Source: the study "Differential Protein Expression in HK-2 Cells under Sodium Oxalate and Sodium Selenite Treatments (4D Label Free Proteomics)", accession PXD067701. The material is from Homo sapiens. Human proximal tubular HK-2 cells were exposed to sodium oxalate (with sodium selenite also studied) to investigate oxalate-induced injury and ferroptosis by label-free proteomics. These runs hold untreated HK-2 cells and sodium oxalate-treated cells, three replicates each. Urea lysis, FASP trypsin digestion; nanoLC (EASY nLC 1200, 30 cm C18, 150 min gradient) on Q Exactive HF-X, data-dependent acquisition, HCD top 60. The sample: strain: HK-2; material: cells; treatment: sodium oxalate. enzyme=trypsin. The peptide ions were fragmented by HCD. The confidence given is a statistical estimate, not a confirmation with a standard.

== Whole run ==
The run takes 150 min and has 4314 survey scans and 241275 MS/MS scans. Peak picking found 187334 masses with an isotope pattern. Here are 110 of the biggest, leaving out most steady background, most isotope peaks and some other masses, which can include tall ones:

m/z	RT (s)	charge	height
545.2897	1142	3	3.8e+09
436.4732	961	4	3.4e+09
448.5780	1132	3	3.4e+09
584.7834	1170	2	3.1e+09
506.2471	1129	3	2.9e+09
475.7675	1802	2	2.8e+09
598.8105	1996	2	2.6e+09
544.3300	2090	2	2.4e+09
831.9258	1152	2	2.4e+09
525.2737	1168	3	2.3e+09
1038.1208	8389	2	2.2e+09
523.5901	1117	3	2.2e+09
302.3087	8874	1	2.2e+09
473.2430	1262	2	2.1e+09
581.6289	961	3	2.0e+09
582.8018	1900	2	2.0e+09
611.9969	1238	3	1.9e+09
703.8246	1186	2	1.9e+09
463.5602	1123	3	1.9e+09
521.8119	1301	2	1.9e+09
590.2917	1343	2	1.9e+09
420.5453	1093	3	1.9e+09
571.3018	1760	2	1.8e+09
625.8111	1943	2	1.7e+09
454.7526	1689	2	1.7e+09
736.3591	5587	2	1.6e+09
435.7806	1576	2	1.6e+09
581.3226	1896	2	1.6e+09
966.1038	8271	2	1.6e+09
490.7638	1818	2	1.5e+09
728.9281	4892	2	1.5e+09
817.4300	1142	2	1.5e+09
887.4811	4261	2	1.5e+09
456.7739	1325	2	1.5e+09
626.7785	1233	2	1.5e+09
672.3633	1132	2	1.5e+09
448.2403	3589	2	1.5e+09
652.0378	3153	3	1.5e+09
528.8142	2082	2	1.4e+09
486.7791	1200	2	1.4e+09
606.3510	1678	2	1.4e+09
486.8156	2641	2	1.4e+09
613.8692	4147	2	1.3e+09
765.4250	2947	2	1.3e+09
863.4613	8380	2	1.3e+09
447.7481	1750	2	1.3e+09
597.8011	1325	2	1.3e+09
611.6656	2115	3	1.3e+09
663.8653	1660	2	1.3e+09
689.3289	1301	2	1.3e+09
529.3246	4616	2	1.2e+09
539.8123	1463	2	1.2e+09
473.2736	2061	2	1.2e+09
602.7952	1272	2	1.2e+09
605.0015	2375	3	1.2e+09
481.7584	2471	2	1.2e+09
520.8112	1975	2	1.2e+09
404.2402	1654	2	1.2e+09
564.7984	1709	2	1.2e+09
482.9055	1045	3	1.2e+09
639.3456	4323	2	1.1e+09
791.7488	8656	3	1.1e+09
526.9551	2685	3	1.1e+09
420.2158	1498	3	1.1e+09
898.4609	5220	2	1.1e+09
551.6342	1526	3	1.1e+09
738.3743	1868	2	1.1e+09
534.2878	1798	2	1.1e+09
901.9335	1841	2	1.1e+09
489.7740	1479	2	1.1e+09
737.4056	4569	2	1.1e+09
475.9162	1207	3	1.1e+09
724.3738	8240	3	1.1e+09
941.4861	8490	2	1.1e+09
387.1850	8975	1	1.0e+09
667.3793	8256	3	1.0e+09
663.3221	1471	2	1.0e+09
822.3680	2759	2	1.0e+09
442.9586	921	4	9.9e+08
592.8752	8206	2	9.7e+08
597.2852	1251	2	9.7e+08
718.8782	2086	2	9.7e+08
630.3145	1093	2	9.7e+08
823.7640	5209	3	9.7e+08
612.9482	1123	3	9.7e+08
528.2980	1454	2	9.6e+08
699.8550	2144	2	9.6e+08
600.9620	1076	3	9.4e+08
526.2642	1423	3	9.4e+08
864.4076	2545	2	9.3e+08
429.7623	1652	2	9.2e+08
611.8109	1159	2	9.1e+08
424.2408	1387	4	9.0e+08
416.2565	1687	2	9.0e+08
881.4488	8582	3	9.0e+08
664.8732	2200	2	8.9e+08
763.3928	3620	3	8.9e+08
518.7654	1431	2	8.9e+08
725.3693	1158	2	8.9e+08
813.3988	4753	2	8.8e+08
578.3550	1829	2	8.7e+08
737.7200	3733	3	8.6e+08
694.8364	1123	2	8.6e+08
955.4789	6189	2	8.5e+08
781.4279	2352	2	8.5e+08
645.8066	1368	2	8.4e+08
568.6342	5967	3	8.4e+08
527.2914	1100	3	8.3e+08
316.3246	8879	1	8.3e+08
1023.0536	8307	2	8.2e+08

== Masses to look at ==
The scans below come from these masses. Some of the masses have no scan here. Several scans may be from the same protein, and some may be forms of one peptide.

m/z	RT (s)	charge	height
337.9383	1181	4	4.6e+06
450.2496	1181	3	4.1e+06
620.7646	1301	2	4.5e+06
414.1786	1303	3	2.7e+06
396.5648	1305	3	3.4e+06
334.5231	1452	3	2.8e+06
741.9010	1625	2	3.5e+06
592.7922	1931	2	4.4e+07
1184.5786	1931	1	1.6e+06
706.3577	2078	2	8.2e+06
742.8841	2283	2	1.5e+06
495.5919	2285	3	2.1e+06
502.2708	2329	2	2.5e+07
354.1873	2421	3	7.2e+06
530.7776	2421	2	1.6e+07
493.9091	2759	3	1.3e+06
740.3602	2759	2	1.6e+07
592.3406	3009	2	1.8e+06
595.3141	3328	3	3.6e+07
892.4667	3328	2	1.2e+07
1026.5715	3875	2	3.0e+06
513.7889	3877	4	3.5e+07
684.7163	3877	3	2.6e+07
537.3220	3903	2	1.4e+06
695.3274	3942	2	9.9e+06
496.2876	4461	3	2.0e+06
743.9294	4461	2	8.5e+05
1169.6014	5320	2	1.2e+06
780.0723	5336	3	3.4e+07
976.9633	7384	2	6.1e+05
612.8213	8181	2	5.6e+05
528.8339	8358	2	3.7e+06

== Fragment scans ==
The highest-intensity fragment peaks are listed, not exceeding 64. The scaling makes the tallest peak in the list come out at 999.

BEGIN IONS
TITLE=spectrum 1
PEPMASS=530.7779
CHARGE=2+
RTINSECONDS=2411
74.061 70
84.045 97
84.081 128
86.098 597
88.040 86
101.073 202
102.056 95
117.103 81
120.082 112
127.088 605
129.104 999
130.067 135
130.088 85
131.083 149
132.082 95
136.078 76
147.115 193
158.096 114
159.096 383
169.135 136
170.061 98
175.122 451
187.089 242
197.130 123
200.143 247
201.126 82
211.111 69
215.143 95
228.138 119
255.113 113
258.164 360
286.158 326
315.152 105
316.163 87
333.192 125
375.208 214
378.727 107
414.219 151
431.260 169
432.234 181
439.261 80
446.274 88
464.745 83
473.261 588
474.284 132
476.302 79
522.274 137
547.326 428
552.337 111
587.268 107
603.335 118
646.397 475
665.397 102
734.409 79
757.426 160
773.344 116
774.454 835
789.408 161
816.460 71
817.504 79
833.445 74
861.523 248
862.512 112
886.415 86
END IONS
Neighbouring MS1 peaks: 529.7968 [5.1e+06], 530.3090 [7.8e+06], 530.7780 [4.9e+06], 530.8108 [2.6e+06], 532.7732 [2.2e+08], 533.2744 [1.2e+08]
Hits: {"DRWEWLR": "firm"}
Protein: Spectrin beta chain, non-erythrocytic 1 (SPTBN1, Q01082)
Marked peaks:
- 84.045: immonium E-H2O
- 86.098: immonium L/I
- 88.040: a1
- 102.056: immonium E
- 158.096: y1-NH3
- 175.122: y1
- 255.113: b2-NH3
- 464.745: y6-NH3++
- 473.261: y6++
- 474.284: y3
- 587.268: b4
- 603.335: y4
- 773.344: b5
- 789.408: y5
- 886.415: b6

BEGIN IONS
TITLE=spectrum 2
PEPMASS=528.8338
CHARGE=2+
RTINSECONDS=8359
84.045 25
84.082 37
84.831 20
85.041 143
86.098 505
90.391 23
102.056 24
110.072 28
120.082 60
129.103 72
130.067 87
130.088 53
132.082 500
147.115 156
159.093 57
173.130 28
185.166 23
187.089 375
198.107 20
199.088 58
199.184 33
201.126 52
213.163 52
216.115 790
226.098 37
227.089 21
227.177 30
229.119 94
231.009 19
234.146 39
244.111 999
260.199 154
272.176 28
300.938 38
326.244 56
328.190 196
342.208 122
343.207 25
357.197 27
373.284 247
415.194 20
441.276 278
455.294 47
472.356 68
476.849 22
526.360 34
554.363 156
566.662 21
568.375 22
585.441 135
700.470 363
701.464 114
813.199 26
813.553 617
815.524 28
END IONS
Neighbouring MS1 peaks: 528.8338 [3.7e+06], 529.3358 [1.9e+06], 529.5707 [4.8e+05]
Hits: {"GWLDLVLLK": "firm"}
Protein: Adenylosuccinate synthetase isozyme 2 (ADSS2, P30520)
Marked peaks:
- 84.082: immonium K-NH3
- 86.098: immonium L/I
- 129.103: y1-H2O
- 130.088: y1-NH3
- 147.115: y1
- 159.093: immonium W
- 185.166: LV-CO internal
- 199.184: LL-CO internal
- 213.163: LV internal
- 216.115: a2
- 226.098: b2-H2O
- 227.177: LL internal
- 244.111: b2
- 260.199: y2
- 328.190: DLV internal
- 342.208: LDL internal
- 357.197: b3
- 373.284: y3
- 441.276: LDLV internal
- 472.356: y4
- 585.441: y5
- 700.470: y6
- 813.553: y7

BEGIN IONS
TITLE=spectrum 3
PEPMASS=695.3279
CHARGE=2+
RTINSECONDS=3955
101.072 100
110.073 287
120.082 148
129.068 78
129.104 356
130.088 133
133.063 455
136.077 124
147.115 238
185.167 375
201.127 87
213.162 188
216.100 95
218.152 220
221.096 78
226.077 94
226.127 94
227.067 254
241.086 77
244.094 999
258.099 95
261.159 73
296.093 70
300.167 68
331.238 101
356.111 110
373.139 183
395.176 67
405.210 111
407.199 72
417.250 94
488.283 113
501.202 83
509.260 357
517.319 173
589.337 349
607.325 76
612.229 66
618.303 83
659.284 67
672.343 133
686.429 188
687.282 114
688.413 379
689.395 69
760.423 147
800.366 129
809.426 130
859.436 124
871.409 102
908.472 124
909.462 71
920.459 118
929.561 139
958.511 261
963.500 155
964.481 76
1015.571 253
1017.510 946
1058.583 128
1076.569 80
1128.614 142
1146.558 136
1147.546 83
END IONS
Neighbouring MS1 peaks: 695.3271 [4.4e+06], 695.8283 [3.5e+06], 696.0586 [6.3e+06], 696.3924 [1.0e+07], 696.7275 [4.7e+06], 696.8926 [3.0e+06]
Hits: {"DQEPC(+57.02)GWWLAK": "firm"}
Protein: RNA-binding protein FXR1 (FXR1, P51114)
Marked peaks:
- 101.072: immonium Q
- 129.104: y1-H2O
- 130.088: y1-NH3
- 147.115: y1
- 201.127: y2-NH3
- 216.100: a2
- 218.152: y2
- 227.067: b2-NH3
- 244.094: b2
- 331.238: y3
- 356.111: b3-NH3
- 373.139: b3
- 509.260: y8++
- 517.319: y4
- 687.282: PC(+57.02)GWW internal
- 760.423: y6
- 800.366: PC(+57.02)GWWL internal
- 920.459: y7
- 1017.510: y8
- 1146.558: y9

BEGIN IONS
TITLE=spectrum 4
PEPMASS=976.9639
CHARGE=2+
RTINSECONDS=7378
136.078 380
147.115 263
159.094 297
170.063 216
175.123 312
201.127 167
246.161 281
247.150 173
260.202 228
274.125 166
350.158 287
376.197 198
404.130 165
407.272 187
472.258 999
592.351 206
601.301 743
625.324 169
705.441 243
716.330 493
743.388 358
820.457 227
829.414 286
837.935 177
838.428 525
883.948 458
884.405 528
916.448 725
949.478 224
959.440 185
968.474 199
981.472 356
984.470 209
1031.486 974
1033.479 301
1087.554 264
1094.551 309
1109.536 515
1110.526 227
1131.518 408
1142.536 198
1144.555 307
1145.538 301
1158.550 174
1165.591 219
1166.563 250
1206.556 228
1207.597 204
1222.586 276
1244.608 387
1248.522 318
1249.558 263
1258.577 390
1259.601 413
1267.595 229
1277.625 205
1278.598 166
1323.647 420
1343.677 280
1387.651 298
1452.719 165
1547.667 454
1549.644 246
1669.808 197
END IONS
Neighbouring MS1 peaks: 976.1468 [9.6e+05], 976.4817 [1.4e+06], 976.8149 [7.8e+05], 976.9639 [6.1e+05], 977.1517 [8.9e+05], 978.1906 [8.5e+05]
Hits: {"WPGC(+57.02)ETLC(+57.02)EDLGQFIK": "good"}
Protein: Forkhead box protein P4 (FOXP4, Q8IVH2)
Marked peaks:
- 147.115: y1
- 159.094: immonium W
- 260.202: y2
- 407.272: y3
- 592.351: y5
- 705.441: y6
- 820.457: y7
- 1109.536: y9
- 1323.647: y11
- 1452.719: y12

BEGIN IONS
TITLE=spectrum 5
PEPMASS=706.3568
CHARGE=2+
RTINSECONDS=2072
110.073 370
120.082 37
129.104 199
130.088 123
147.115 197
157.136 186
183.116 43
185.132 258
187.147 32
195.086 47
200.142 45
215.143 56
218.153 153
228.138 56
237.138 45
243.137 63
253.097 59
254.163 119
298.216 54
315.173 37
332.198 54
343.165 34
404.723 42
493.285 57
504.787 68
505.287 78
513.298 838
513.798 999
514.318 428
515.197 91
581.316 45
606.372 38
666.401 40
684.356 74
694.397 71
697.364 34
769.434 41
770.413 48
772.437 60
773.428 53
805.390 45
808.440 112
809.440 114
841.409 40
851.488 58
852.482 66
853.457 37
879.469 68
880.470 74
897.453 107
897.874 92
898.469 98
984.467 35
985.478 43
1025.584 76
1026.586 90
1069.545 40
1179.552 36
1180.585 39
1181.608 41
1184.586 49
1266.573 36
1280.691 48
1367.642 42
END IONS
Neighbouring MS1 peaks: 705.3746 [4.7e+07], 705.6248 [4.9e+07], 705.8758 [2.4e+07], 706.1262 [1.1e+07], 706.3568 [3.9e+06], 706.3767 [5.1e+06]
Hits: {"LNDGNEYLFQAK": "firm"}
Protein: Spectrin beta chain, non-erythrocytic 1 (SPTBN1, Q01082)
Marked peaks:
- 120.082: immonium F
- 129.104: y1-H2O
- 130.088: y1-NH3
- 147.115: y1
- 200.142: a2
- 218.153: y2
- 228.138: b2
- 315.173: a3
- 343.165: b3
- 493.285: y4
- 606.372: y5
- 769.434: y6
- 880.470: y7-H2O
- 898.469: y7
- 1069.545: y9
- 1184.586: y10

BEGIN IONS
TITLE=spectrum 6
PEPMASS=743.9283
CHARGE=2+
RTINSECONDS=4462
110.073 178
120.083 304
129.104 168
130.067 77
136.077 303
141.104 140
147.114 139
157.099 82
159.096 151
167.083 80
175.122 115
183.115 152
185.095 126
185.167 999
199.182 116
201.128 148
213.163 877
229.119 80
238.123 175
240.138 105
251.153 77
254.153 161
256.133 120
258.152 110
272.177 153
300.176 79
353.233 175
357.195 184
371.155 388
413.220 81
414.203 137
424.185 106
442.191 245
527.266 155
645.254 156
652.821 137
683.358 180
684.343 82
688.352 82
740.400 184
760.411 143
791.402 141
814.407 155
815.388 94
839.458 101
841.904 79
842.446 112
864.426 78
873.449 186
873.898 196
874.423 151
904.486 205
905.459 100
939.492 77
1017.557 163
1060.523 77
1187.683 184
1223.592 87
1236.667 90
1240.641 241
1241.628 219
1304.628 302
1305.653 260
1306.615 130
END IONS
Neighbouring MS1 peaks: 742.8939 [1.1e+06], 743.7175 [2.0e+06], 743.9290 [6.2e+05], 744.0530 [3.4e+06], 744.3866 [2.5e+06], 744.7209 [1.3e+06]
Hits: {"LWGLLIEETEKR": "good"}
Protein: Spectrin beta chain, non-erythrocytic 1 (SPTBN1, Q01082)
Marked peaks:
- 159.096: immonium W
- 175.122: y1
- 272.177: a2
- 300.176: b2
- 357.195: b3
- 791.402: y6
- 904.486: y7
- 1187.683: y10

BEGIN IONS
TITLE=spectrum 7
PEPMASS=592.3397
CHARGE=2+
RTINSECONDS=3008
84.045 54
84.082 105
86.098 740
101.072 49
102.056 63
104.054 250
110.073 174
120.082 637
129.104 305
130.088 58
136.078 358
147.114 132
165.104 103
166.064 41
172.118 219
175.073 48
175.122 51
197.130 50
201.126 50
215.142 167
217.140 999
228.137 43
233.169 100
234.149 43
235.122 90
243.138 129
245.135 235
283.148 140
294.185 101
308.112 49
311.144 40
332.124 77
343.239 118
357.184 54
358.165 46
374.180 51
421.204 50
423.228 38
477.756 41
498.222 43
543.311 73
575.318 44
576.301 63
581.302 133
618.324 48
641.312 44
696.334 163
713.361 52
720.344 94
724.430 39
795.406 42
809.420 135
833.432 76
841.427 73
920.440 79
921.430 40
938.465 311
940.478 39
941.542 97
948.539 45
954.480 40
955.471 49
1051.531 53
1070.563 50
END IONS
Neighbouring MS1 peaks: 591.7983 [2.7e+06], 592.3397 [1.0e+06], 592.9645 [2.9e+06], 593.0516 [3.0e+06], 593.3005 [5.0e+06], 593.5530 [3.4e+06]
Hits: {"IEDELQIPVK": "fair"}
Protein: Adenylosuccinate synthetase isozyme 2 (ADSS2, P30520), if the peptide is right
Marked peaks:
- 84.045: immonium E-H2O
- 84.082: immonium K-NH3
- 86.098: immonium L/I
- 101.072: immonium Q
- 102.056: immonium E
- 129.104: y1-H2O
- 130.088: y1-NH3
- 147.114: y1
- 215.142: a2
- 243.138: b2
- 343.239: y3
- 358.165: b3
- 841.427: b7
- 941.542: y8

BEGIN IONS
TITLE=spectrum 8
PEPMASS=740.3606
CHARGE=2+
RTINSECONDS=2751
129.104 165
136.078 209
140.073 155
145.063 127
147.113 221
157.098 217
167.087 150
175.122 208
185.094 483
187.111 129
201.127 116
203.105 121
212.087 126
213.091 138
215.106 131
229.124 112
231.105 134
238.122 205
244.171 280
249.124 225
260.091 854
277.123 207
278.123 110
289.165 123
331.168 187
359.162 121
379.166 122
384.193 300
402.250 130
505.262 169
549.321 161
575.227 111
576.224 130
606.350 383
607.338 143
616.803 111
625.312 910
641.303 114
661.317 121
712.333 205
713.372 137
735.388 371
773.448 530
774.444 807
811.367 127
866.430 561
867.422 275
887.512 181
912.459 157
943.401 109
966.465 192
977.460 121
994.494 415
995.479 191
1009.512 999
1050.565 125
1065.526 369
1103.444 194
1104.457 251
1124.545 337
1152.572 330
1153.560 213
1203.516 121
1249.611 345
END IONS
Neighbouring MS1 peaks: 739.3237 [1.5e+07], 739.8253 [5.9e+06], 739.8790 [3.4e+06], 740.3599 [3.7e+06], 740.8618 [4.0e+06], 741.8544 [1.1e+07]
Hits: {"ETPSAQMEGFLNR": "firm"}
Protein: Spectrin beta chain, non-erythrocytic 1 (SPTBN1, Q01082)
Marked peaks:
- 175.122: y1
- 203.105: a2
- 213.091: b2-H2O
- 289.165: y2
- 384.193: PSAQ internal
- 402.250: y3
- 549.321: y4
- 606.350: y5
- 616.803: y11-NH3++
- 625.312: y11++
- 735.388: y6
- 866.430: y7
- 977.460: y8-NH3
- 994.494: y8
- 1065.526: y9
- 1152.572: y10
- 1249.611: y11

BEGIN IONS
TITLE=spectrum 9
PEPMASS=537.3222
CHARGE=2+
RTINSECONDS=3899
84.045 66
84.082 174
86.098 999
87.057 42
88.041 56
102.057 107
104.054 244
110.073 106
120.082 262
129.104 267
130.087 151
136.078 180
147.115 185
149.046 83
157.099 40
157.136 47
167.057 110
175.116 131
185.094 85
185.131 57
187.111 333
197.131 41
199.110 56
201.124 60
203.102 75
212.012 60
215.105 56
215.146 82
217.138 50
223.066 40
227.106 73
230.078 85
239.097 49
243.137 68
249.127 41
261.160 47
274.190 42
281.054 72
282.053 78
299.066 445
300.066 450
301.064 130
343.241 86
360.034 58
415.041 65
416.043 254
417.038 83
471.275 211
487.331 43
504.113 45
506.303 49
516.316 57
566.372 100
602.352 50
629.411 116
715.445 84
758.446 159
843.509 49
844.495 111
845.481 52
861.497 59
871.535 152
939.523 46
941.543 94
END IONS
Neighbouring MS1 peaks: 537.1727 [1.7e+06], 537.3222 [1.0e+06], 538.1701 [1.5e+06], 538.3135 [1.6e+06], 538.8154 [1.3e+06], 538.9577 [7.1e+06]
Hits: {"TTLELLEVR": "good"}
Protein: Spectrin beta chain, non-erythrocytic 1 (SPTBN1, Q01082)
Marked peaks:
- 84.045: immonium E-H2O
- 86.098: immonium L/I
- 102.057: immonium E
- 175.116: y1
- 185.094: b2-H2O
- 203.102: b2
- 274.190: y2
- 516.316: y4
- 629.411: y5
- 758.446: y6
- 871.535: y7

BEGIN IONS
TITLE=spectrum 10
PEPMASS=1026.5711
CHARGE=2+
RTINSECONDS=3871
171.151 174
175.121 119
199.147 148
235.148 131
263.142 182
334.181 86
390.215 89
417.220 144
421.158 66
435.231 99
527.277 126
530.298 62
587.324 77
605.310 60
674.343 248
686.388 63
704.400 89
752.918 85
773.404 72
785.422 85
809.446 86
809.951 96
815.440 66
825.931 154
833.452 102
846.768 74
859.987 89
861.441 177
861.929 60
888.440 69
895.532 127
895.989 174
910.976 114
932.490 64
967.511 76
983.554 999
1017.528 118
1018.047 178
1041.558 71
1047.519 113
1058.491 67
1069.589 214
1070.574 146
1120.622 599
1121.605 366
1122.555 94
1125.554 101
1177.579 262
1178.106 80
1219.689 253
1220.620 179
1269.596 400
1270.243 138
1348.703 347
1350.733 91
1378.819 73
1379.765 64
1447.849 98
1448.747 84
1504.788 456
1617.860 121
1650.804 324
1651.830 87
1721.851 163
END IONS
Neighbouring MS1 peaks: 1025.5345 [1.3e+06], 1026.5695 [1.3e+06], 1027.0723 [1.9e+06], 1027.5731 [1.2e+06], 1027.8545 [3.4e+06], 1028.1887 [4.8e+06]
Hits: {"YVATLGVEVHPLVFHTNR": "firm"}
Protein: GTP-binding nuclear protein Ran (RAN, P62826)
Marked peaks:
- 175.121: y1
- 235.148: a2
- 263.142: b2
- 334.181: b3
- 390.215: y3
- 417.220: b4-H2O
- 435.231: b4
- 527.277: y4
- 530.298: b5-H2O
- 587.324: b6-H2O
- 674.343: y5
- 686.388: b7-H2O
- 704.400: b7
- 752.918: y13++
- 773.404: y6
- 809.446: y14++
- 809.951: y14++ isotope
- 815.440: b8-H2O
- 833.452: b8
- 859.987: y15++
- 932.490: b9
- 983.554: y8
- 1018.047: prec-NH3++
- 1069.589: b10
- 1120.622: y9
- 1219.689: y10
- 1348.703: y11
- 1504.788: y13
- 1617.860: y14

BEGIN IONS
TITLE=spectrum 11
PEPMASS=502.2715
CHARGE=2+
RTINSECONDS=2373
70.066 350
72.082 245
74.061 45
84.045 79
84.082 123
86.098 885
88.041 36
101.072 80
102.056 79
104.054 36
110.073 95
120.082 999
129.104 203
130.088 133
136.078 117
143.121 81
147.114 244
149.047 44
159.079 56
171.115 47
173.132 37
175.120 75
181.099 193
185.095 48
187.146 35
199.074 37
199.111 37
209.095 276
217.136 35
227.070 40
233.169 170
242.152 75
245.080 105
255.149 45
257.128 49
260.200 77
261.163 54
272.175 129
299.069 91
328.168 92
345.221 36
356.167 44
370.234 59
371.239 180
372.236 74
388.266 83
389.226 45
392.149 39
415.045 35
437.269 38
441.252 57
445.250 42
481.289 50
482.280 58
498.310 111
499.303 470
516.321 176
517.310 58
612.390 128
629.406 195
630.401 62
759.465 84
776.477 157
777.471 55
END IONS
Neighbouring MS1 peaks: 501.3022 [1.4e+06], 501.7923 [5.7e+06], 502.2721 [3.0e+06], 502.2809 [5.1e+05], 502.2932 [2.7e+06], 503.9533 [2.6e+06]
Hits: {"EDFIQVPR": "firm"}
Protein: RNA-binding protein FXR1 (FXR1, P51114)
Marked peaks:
- 70.066: immonium P
- 72.082: immonium V
- 84.045: immonium E-H2O
- 86.098: immonium L/I
- 88.041: immonium D
- 101.072: immonium Q
- 102.056: a1
- 120.082: immonium F
- 175.120: y1
- 227.070: b2-H2O
- 233.169: FI-CO internal
- 242.152: IQ internal
- 245.080: b2
- 255.149: y2-NH3
- 261.163: FI internal
- 272.175: y2
- 371.239: y3
- 392.149: b3
- 482.280: y4-NH3
- 499.303: y4
- 612.390: y5
- 759.465: y6

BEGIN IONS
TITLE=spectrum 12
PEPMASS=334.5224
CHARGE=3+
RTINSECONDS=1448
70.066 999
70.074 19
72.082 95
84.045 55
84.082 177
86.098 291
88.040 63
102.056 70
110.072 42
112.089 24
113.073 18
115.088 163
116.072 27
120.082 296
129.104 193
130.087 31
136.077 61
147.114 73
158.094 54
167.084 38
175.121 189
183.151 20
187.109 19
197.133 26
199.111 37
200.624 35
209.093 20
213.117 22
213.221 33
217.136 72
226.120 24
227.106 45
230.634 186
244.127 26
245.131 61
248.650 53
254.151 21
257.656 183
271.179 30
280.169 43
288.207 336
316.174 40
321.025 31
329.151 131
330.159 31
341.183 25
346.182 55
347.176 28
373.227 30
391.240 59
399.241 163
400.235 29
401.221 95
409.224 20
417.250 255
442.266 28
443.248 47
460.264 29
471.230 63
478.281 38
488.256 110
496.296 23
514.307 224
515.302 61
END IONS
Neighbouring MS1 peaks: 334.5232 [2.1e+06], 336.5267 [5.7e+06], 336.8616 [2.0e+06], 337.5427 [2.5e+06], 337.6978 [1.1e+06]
Hits: {"DKPFPELR": "firm"}
Protein: NEDD8-activating enzyme E1 regulatory subunit (NAE1, Q13564)
Marked peaks:
- 70.066: immonium P
- 84.045: immonium E-H2O
- 84.082: immonium K-NH3
- 86.098: immonium L/I
- 88.040: a1
- 102.056: immonium E
- 112.089: immonium R-NH3
- 120.082: immonium F
- 158.094: y1-NH3
- 175.121: y1
- 217.136: PF-CO internal
- 226.120: b2-H2O
- 227.106: b2-NH3
- 245.131: PF internal
- 248.650: y4-H2O++
- 257.656: y4++
- 271.179: y2-NH3
- 288.207: y2
- 341.183: b3
- 373.227: KPF internal
- 399.241: y3-H2O
- 417.250: y3
- 460.264: a4
- 471.230: b4-NH3
- 488.256: b4
- 496.296: y4-H2O
- 514.307: y4

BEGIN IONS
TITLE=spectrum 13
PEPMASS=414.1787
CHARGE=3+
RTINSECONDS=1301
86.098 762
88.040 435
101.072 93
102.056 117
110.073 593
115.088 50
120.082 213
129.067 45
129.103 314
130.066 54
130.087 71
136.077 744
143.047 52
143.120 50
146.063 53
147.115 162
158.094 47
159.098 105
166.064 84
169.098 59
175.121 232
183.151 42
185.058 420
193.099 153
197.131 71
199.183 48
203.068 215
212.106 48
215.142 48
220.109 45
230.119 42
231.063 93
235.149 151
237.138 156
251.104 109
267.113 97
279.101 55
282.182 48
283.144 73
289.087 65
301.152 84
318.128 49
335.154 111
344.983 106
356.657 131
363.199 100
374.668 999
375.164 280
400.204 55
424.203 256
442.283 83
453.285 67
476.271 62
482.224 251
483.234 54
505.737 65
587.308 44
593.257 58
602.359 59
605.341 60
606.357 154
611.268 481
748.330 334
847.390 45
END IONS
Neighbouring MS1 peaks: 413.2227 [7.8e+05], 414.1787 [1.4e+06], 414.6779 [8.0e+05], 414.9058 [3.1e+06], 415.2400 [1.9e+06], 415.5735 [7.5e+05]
Hits: {"DDYVHEFC(+57.02)R": "firm"}
Protein: NEDD8-activating enzyme E1 regulatory subunit (NAE1, Q13564)
Marked peaks:
- 88.040: a1
- 102.056: immonium E
- 110.073: immonium H
- 120.082: immonium F
- 136.077: immonium Y
- 158.094: y1-NH3
- 175.121: y1
- 203.068: a2
- 231.063: b2
- 237.138: VH internal
- 251.104: DY-CO internal
- 267.113: HE internal
- 279.101: DY internal
- 318.128: y2-NH3
- 335.154: y2
- 374.668: y5++
- 400.204: YVH internal
- 424.203: y6++
- 482.224: y3
- 505.737: y7++
- 593.257: y4-H2O
- 611.268: y4
- 748.330: y5

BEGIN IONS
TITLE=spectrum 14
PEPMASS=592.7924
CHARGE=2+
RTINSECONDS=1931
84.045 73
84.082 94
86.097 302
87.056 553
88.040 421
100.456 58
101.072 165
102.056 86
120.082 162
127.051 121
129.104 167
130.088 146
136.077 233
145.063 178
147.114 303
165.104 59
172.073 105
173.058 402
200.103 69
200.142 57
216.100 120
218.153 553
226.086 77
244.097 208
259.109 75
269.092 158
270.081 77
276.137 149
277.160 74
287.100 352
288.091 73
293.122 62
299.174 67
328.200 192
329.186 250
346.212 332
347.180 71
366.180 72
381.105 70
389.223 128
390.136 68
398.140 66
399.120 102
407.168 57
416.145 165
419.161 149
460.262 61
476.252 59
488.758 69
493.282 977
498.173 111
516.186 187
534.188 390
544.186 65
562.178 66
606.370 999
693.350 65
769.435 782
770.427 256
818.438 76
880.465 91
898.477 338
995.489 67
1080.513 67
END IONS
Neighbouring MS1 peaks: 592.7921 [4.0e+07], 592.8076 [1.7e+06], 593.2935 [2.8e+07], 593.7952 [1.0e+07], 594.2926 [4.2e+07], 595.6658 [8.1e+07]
Relative to scan 5, this peptide measures about 227.13 Da lighter. Shared peaks include that scan's y1, y2, y4, y5, y6 and y7.
Hits: {"DGNEYLFQAK": "firm"}
Protein: Spectrin beta chain, non-erythrocytic 1 (SPTBN1, Q01082)
Marked peaks:
- 84.045: immonium E-H2O
- 84.082: immonium K-NH3
- 86.097: immonium L/I
- 87.056: immonium N
- 88.040: a1
- 101.072: immonium Q
- 102.056: immonium E
- 120.082: immonium F
- 129.104: y1-H2O
- 130.088: y1-NH3
- 136.077: immonium Y
- 145.063: a2
- 147.114: y1
- 172.073: GN internal
- 173.058: b2
- 200.103: QA internal
- 200.142: y2-H2O
- 216.100: NE-CO internal
- 218.153: y2
- 226.086: NE-H2O internal
- 244.097: NE internal
- 259.109: a3
- 269.092: b3-H2O
- 276.137: FQ internal
- 277.160: YL internal
- 287.100: b3
- 328.200: y3-H2O
- 329.186: y3-NH3
- 346.212: y3
- 389.223: LFQ internal
- 399.120: b4-NH3
- 416.145: b4
- 460.262: LFQA internal
- 476.252: y4-NH3
- 493.282: y4
- 562.178: b5-NH3
- 606.370: y5
- 769.435: y6
- 880.465: y7-H2O
- 898.477: y7
- 995.489: y8-NH3

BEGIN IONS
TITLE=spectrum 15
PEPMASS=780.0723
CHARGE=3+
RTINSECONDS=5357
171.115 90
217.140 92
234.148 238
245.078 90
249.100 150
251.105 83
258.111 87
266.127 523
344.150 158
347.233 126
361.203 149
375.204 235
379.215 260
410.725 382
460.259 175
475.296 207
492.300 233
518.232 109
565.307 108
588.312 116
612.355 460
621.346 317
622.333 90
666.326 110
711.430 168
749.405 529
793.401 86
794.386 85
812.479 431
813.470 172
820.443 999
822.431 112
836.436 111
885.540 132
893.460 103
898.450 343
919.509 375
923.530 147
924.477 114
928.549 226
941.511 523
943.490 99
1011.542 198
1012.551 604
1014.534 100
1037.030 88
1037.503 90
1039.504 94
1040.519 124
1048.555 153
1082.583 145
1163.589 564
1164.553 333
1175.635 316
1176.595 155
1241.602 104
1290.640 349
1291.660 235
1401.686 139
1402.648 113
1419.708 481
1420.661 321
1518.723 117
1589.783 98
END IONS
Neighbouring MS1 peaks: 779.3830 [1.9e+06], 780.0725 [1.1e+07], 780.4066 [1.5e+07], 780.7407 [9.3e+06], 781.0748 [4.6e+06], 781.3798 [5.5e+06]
Hits: {"HQILEQAVEDYAETVHQLSK": "firm"}
Protein: Spectrin beta chain, non-erythrocytic 1 (SPTBN1, Q01082)
Marked peaks:
- 171.115: AV internal
- 234.148: y2
- 245.078: ED internal
- 249.100: b2-NH3
- 258.111: EQ internal
- 266.127: b2
- 344.150: VED internal
- 347.233: y3
- 361.203: b3-H2O
- 375.204: b6++
- 379.215: b3
- 410.725: b7++
- 460.259: b8++
- 475.296: y4
- 492.300: b4
- 588.312: y10++
- 612.355: y5
- 621.346: b5
- 711.430: y6
- 749.405: b6
- 812.479: y7
- 820.443: b7
- 919.509: b8
- 924.477: y8-NH3
- 941.511: y8
- 1012.551: y9
- 1037.030: y18++
- 1048.555: b9
- 1163.589: b10
- 1175.635: y10
- 1290.640: y11
- 1401.686: y12-H2O
- 1402.648: y12-NH3
- 1419.708: y12
- 1589.783: y14

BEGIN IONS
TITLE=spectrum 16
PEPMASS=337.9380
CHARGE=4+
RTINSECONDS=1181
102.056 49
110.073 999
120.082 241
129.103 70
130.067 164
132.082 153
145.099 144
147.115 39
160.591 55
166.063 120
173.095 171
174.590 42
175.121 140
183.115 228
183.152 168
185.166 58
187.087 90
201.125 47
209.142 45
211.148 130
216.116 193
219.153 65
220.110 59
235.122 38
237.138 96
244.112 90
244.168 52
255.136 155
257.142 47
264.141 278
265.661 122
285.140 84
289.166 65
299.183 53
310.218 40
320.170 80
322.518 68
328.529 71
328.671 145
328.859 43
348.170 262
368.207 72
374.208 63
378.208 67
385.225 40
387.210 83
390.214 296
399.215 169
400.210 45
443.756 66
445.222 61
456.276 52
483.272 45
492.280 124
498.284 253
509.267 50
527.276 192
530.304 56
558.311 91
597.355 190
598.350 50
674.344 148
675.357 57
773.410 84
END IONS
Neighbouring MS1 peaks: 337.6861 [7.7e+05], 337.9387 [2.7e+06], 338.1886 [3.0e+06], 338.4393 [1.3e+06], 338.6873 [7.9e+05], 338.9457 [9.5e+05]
Relative to scan 10, this peptide measures about 703.40 Da lighter. Shared peaks include that scan's y1, y3, y4, y5 and y6.
Hits: {"EVHPLVFHTNR": "firm"}
Protein: GTP-binding nuclear protein Ran (RAN, P62826)
Marked peaks:
- 102.056: a1
- 110.073: immonium H
- 120.082: immonium F
- 174.590: b3-H2O++
- 175.121: y1
- 183.152: PL-CO internal
- 201.125: a2
- 209.142: VH-CO internal
- 211.148: PL internal
- 235.122: HP internal
- 237.138: VH internal
- 255.136: y4-H2O++
- 257.142: FH-CO internal
- 264.141: y4++
- 285.140: FH internal
- 289.166: y2
- 310.218: PLV internal
- 328.671: y5-H2O++
- 348.170: b3-H2O
- 374.208: y9+++
- 378.208: y6-H2O++
- 387.210: y6++
- 390.214: y3
- 443.756: y7++
- 445.222: b4-H2O
- 483.272: y8-H2O++
- 492.280: y8++
- 509.267: y4-H2O
- 527.276: y4
- 558.311: b5-H2O
- 674.344: y5
- 773.410: y6

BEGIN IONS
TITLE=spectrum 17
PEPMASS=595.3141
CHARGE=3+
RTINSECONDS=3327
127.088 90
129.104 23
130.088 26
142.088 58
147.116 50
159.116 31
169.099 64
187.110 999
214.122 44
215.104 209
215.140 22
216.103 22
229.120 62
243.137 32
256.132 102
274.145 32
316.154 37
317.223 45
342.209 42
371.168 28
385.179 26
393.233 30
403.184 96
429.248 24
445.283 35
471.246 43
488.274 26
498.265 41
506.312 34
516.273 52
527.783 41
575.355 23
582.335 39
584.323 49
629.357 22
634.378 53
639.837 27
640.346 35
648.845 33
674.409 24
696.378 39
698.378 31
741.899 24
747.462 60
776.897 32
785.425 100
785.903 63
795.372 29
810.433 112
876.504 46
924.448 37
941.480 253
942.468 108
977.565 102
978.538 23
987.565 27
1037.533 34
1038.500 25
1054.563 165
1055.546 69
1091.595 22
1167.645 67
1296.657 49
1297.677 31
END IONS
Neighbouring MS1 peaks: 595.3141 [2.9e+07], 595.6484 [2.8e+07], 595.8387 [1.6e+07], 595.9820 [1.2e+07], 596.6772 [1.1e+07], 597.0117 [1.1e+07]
Hits: {"DVSSVELLMNNHQGIK": "firm"}
Protein: Spectrin beta chain, non-erythrocytic 1 (SPTBN1, Q01082)
Marked peaks:
- 129.104: y1-H2O
- 130.088: y1-NH3
- 147.116: y1
- 159.116: y3++
- 187.110: a2
- 215.104: b2
- 215.140: EL-CO internal
- 229.120: VE internal
- 243.137: EL internal
- 274.145: a3
- 316.154: SVE internal
- 317.223: y3
- 342.209: VEL internal
- 403.184: SSVE internal
- 445.283: y4
- 471.246: y8++
- 527.783: y9++
- 582.335: y5
- 584.323: y10++
- 639.837: y11-H2O++
- 640.346: y11-NH3++
- 648.845: y11++
- 696.378: y6
- 698.378: y12++
- 741.899: y13++
- 776.897: y14-NH3++
- 785.425: y14++
- 810.433: y7
- 924.448: y8-NH3
- 941.480: y8
- 1037.533: y9-NH3
- 1054.563: y9
- 1167.645: y10
- 1296.657: y11

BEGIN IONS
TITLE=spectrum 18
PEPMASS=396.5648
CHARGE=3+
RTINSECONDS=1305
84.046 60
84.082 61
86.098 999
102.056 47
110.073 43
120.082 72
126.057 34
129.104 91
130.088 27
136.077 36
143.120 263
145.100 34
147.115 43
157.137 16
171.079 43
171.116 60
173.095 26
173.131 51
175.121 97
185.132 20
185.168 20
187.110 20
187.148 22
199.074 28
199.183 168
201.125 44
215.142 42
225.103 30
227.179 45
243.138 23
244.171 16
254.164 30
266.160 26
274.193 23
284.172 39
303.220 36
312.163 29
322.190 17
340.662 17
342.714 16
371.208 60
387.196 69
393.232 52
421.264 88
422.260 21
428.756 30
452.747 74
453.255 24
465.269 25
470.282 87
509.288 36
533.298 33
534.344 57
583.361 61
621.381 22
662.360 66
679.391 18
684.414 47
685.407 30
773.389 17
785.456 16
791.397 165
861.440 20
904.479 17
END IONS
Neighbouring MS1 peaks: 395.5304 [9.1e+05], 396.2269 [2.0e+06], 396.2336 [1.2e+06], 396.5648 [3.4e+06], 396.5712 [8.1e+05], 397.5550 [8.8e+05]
Against scan 6, the neutral mass is about 299.17 Da lighter. Shared peaks include that scan's y1, y6 and y7.
Hits: {"GLLIEETEKR": "firm"}
Protein: Spectrin beta chain, non-erythrocytic 1 (SPTBN1, Q01082)
Marked peaks:
- 84.046: immonium E-H2O
- 84.082: immonium K-NH3
- 86.098: immonium L/I
- 102.056: immonium E
- 143.120: a2
- 171.116: b2
- 175.121: y1
- 199.183: LL-CO internal
- 215.142: IE-CO internal
- 227.179: LL internal
- 243.138: IE internal
- 303.220: y2
- 387.196: y6-H2O++
- 452.747: y7++
- 509.288: y8++
- 533.298: y4
- 662.360: y5
- 773.389: y6-H2O
- 791.397: y6
- 904.479: y7

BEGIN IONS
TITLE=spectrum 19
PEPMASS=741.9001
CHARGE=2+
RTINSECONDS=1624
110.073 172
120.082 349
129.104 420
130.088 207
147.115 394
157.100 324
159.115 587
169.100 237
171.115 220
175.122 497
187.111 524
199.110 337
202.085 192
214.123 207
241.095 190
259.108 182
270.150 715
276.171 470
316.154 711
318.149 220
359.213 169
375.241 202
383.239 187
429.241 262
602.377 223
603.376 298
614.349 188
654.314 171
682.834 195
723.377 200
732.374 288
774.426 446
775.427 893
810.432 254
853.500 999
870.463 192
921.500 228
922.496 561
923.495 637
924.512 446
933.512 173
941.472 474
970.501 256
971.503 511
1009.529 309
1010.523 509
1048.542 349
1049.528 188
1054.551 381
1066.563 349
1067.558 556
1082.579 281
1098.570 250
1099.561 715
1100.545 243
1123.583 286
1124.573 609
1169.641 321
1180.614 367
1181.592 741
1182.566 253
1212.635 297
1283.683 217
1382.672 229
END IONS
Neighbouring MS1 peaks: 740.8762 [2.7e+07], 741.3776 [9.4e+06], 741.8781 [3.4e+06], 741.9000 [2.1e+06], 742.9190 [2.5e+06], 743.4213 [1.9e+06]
Against scan 17, the neutral mass is about 301.13 Da lighter. Shared peaks include that scan's y1, y7, y8 and y9.
Hits: {"SVELLMNNHQGIK": "firm"}
Protein: Spectrin beta chain, non-erythrocytic 1 (SPTBN1, Q01082)
Marked peaks:
- 110.073: immonium H
- 129.104: y1-H2O
- 130.088: y1-NH3
- 147.115: y1
- 159.115: a2
- 169.100: b2-H2O
- 187.111: b2
- 316.154: b3
- 429.241: b4
- 810.432: y7
- 941.472: y8
- 1054.551: y9

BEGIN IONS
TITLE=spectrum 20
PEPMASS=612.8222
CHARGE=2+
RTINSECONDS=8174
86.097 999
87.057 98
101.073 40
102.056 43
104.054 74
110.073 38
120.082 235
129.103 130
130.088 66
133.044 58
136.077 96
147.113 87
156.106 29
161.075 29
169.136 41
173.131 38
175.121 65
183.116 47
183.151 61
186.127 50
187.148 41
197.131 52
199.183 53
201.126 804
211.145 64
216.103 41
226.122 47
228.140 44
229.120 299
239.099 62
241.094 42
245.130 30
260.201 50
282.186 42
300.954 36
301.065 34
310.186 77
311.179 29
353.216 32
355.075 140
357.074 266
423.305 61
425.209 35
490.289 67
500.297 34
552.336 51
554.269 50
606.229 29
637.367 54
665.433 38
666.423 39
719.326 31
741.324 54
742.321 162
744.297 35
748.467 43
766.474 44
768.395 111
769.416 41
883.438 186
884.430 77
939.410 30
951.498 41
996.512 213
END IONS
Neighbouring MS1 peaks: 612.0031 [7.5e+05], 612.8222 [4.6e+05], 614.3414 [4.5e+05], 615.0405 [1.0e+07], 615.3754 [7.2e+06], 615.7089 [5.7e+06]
Hits: {"DILDMFTEIK": "firm"}
Protein: Adenylosuccinate synthetase isozyme 2 (ADSS2, P30520)
Marked peaks:
- 86.097: immonium L/I
- 102.056: immonium E
- 104.054: immonium M
- 120.082: immonium F
- 129.103: y1-H2O
- 130.088: y1-NH3
- 147.113: y1
- 201.126: a2
- 229.120: b2
- 260.201: y2
- 490.289: y4
- 637.367: y5
- 768.395: y6
- 883.438: y7
- 996.512: y8

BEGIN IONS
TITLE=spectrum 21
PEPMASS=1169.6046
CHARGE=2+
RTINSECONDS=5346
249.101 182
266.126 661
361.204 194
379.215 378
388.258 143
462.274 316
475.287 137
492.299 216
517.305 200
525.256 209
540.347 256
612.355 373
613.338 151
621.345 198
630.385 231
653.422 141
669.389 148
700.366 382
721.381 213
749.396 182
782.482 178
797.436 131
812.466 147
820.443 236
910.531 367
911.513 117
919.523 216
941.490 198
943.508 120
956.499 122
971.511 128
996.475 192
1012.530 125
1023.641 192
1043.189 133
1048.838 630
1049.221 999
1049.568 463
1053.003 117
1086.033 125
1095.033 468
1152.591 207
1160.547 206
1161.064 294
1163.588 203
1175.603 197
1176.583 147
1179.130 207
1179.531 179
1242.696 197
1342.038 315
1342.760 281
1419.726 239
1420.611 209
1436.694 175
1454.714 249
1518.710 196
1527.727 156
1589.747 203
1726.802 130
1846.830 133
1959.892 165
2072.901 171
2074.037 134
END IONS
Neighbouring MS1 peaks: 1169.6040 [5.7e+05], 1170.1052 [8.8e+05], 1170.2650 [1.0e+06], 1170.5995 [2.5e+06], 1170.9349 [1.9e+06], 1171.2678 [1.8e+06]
The same neutral mass as scan 15, at another charge and at about the same time. The peaks in common include scan 15's b6, b7, b10, y4, y5, y7, y8 and y9.
Hits: {"HQILEQAVEDYAETVHQLSK": "firm"}
Protein: Spectrin beta chain, non-erythrocytic 1 (SPTBN1, Q01082)
Marked peaks:
- 249.101: b2-NH3
- 266.126: b2
- 361.204: b3-H2O
- 379.215: b3
- 475.287: y4
- 492.299: b4
- 612.355: y5
- 621.345: b5
- 749.396: b6
- 812.466: y7
- 820.443: b7
- 941.490: y8
- 996.475: b17++
- 1012.530: y9
- 1053.003: b18++
- 1161.064: prec-NH3++
- 1163.588: b10
- 1175.603: y10
- 1726.802: b15
- 1846.830: b16-NH3

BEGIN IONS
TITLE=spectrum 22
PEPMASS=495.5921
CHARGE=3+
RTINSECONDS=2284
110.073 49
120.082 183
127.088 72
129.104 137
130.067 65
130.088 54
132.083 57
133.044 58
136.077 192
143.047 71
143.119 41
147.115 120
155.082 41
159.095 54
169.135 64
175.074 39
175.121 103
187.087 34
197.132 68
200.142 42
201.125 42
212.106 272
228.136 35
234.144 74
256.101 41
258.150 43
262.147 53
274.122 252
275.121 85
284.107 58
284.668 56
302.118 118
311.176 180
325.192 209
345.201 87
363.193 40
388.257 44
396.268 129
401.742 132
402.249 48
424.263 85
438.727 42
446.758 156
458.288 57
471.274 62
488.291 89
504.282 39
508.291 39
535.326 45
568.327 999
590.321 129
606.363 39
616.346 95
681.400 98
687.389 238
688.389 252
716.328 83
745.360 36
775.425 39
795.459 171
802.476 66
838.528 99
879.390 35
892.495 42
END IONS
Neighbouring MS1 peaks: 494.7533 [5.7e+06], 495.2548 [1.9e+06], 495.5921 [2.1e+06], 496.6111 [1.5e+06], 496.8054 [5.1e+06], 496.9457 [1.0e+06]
Hits: {"DSIRDEYAFLQK": "good"}
Protein: Dynamin-1-like protein (DNM1L, O00429)
Marked peaks:
- 120.082: immonium F
- 129.104: y1-H2O
- 130.088: y1-NH3
- 136.077: immonium Y
- 147.115: y1
- 175.074: a2
- 258.150: y2-NH3
- 388.257: y3
- 535.326: y4
- 606.363: y5
- 716.328: b6
- 879.390: b7

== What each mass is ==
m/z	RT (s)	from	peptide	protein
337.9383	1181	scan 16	EVHPLVFHTNR	RAN
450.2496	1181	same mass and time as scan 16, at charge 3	EVHPLVFHTNR	RAN
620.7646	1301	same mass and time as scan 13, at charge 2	DDYVHEFC(+57.02)R	NAE1
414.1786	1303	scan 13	DDYVHEFC(+57.02)R	NAE1
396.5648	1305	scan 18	GLLIEETEKR	SPTBN1
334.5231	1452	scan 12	DKPFPELR	NAE1
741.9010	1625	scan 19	SVELLMNNHQGIK	SPTBN1
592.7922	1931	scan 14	DGNEYLFQAK	SPTBN1
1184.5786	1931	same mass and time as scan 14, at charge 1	DGNEYLFQAK	SPTBN1
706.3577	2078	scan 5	LNDGNEYLFQAK	SPTBN1
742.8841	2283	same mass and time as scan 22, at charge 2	DSIRDEYAFLQK	DNM1L
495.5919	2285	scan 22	DSIRDEYAFLQK	DNM1L
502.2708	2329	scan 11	EDFIQVPR	FXR1
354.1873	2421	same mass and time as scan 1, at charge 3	DRWEWLR	SPTBN1
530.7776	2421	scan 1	DRWEWLR	SPTBN1
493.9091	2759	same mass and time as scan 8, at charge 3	ETPSAQMEGFLNR	SPTBN1
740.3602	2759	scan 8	ETPSAQMEGFLNR	SPTBN1
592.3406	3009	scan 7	IEDELQIPVK (uncertain)	ADSS2, if the peptide is right
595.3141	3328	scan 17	DVSSVELLMNNHQGIK	SPTBN1
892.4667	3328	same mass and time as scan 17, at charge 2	DVSSVELLMNNHQGIK	SPTBN1
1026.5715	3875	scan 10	YVATLGVEVHPLVFHTNR	RAN
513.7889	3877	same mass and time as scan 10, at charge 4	YVATLGVEVHPLVFHTNR	RAN
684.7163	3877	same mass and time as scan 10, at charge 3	YVATLGVEVHPLVFHTNR	RAN
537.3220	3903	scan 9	TTLELLEVR	SPTBN1
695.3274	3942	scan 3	DQEPC(+57.02)GWWLAK	FXR1
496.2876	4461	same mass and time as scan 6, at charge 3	LWGLLIEETEKR	SPTBN1
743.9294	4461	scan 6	LWGLLIEETEKR	SPTBN1
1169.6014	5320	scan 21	HQILEQAVEDYAETVHQLSK	SPTBN1
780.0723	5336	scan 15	HQILEQAVEDYAETVHQLSK	SPTBN1
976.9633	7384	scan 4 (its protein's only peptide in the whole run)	WPGC(+57.02)ETLC(+57.02)EDLGQFIK	FOXP4 (rests on one peptide)
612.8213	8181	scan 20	DILDMFTEIK	ADSS2
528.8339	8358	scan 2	GWLDLVLLK	ADSS2

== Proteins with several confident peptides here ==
- Scans 1, 5, 6, 8, 9, 14, 15, 17, 18, 19 and 21: 10 peptides of Spectrin beta chain, non-erythrocytic 1 (SPTBN1, Q01082). These scans cover residues 1573-1584, 1634-1653, 1942-1957, 2008-2014, 2080-2088, 2194-2206 and 2279-2290 of its 2364 residues.
- Scans 2 and 20: 2 peptides of Adenylosuccinate synthetase isozyme 2 (ADSS2, P30520). These scans cover residues 339-347 and 364-373 of its 456 residues. Scan 7 may belong here too.
- Scans 3 and 11: 2 peptides of RNA-binding protein FXR1 (FXR1, P51114). These scans cover residues 73-83 and 283-290 of its 621 residues.
- Scans 10 and 16: 2 peptides of GTP-binding nuclear protein Ran (RAN, P62826). These scans cover residues 39-56 of its 216 residues.
- Scans 12 and 13: 2 peptides of NEDD8-activating enzyme E1 regulatory subunit (NAE1, Q13564). These scans cover residues 186-193 and 476-484 of its 534 residues.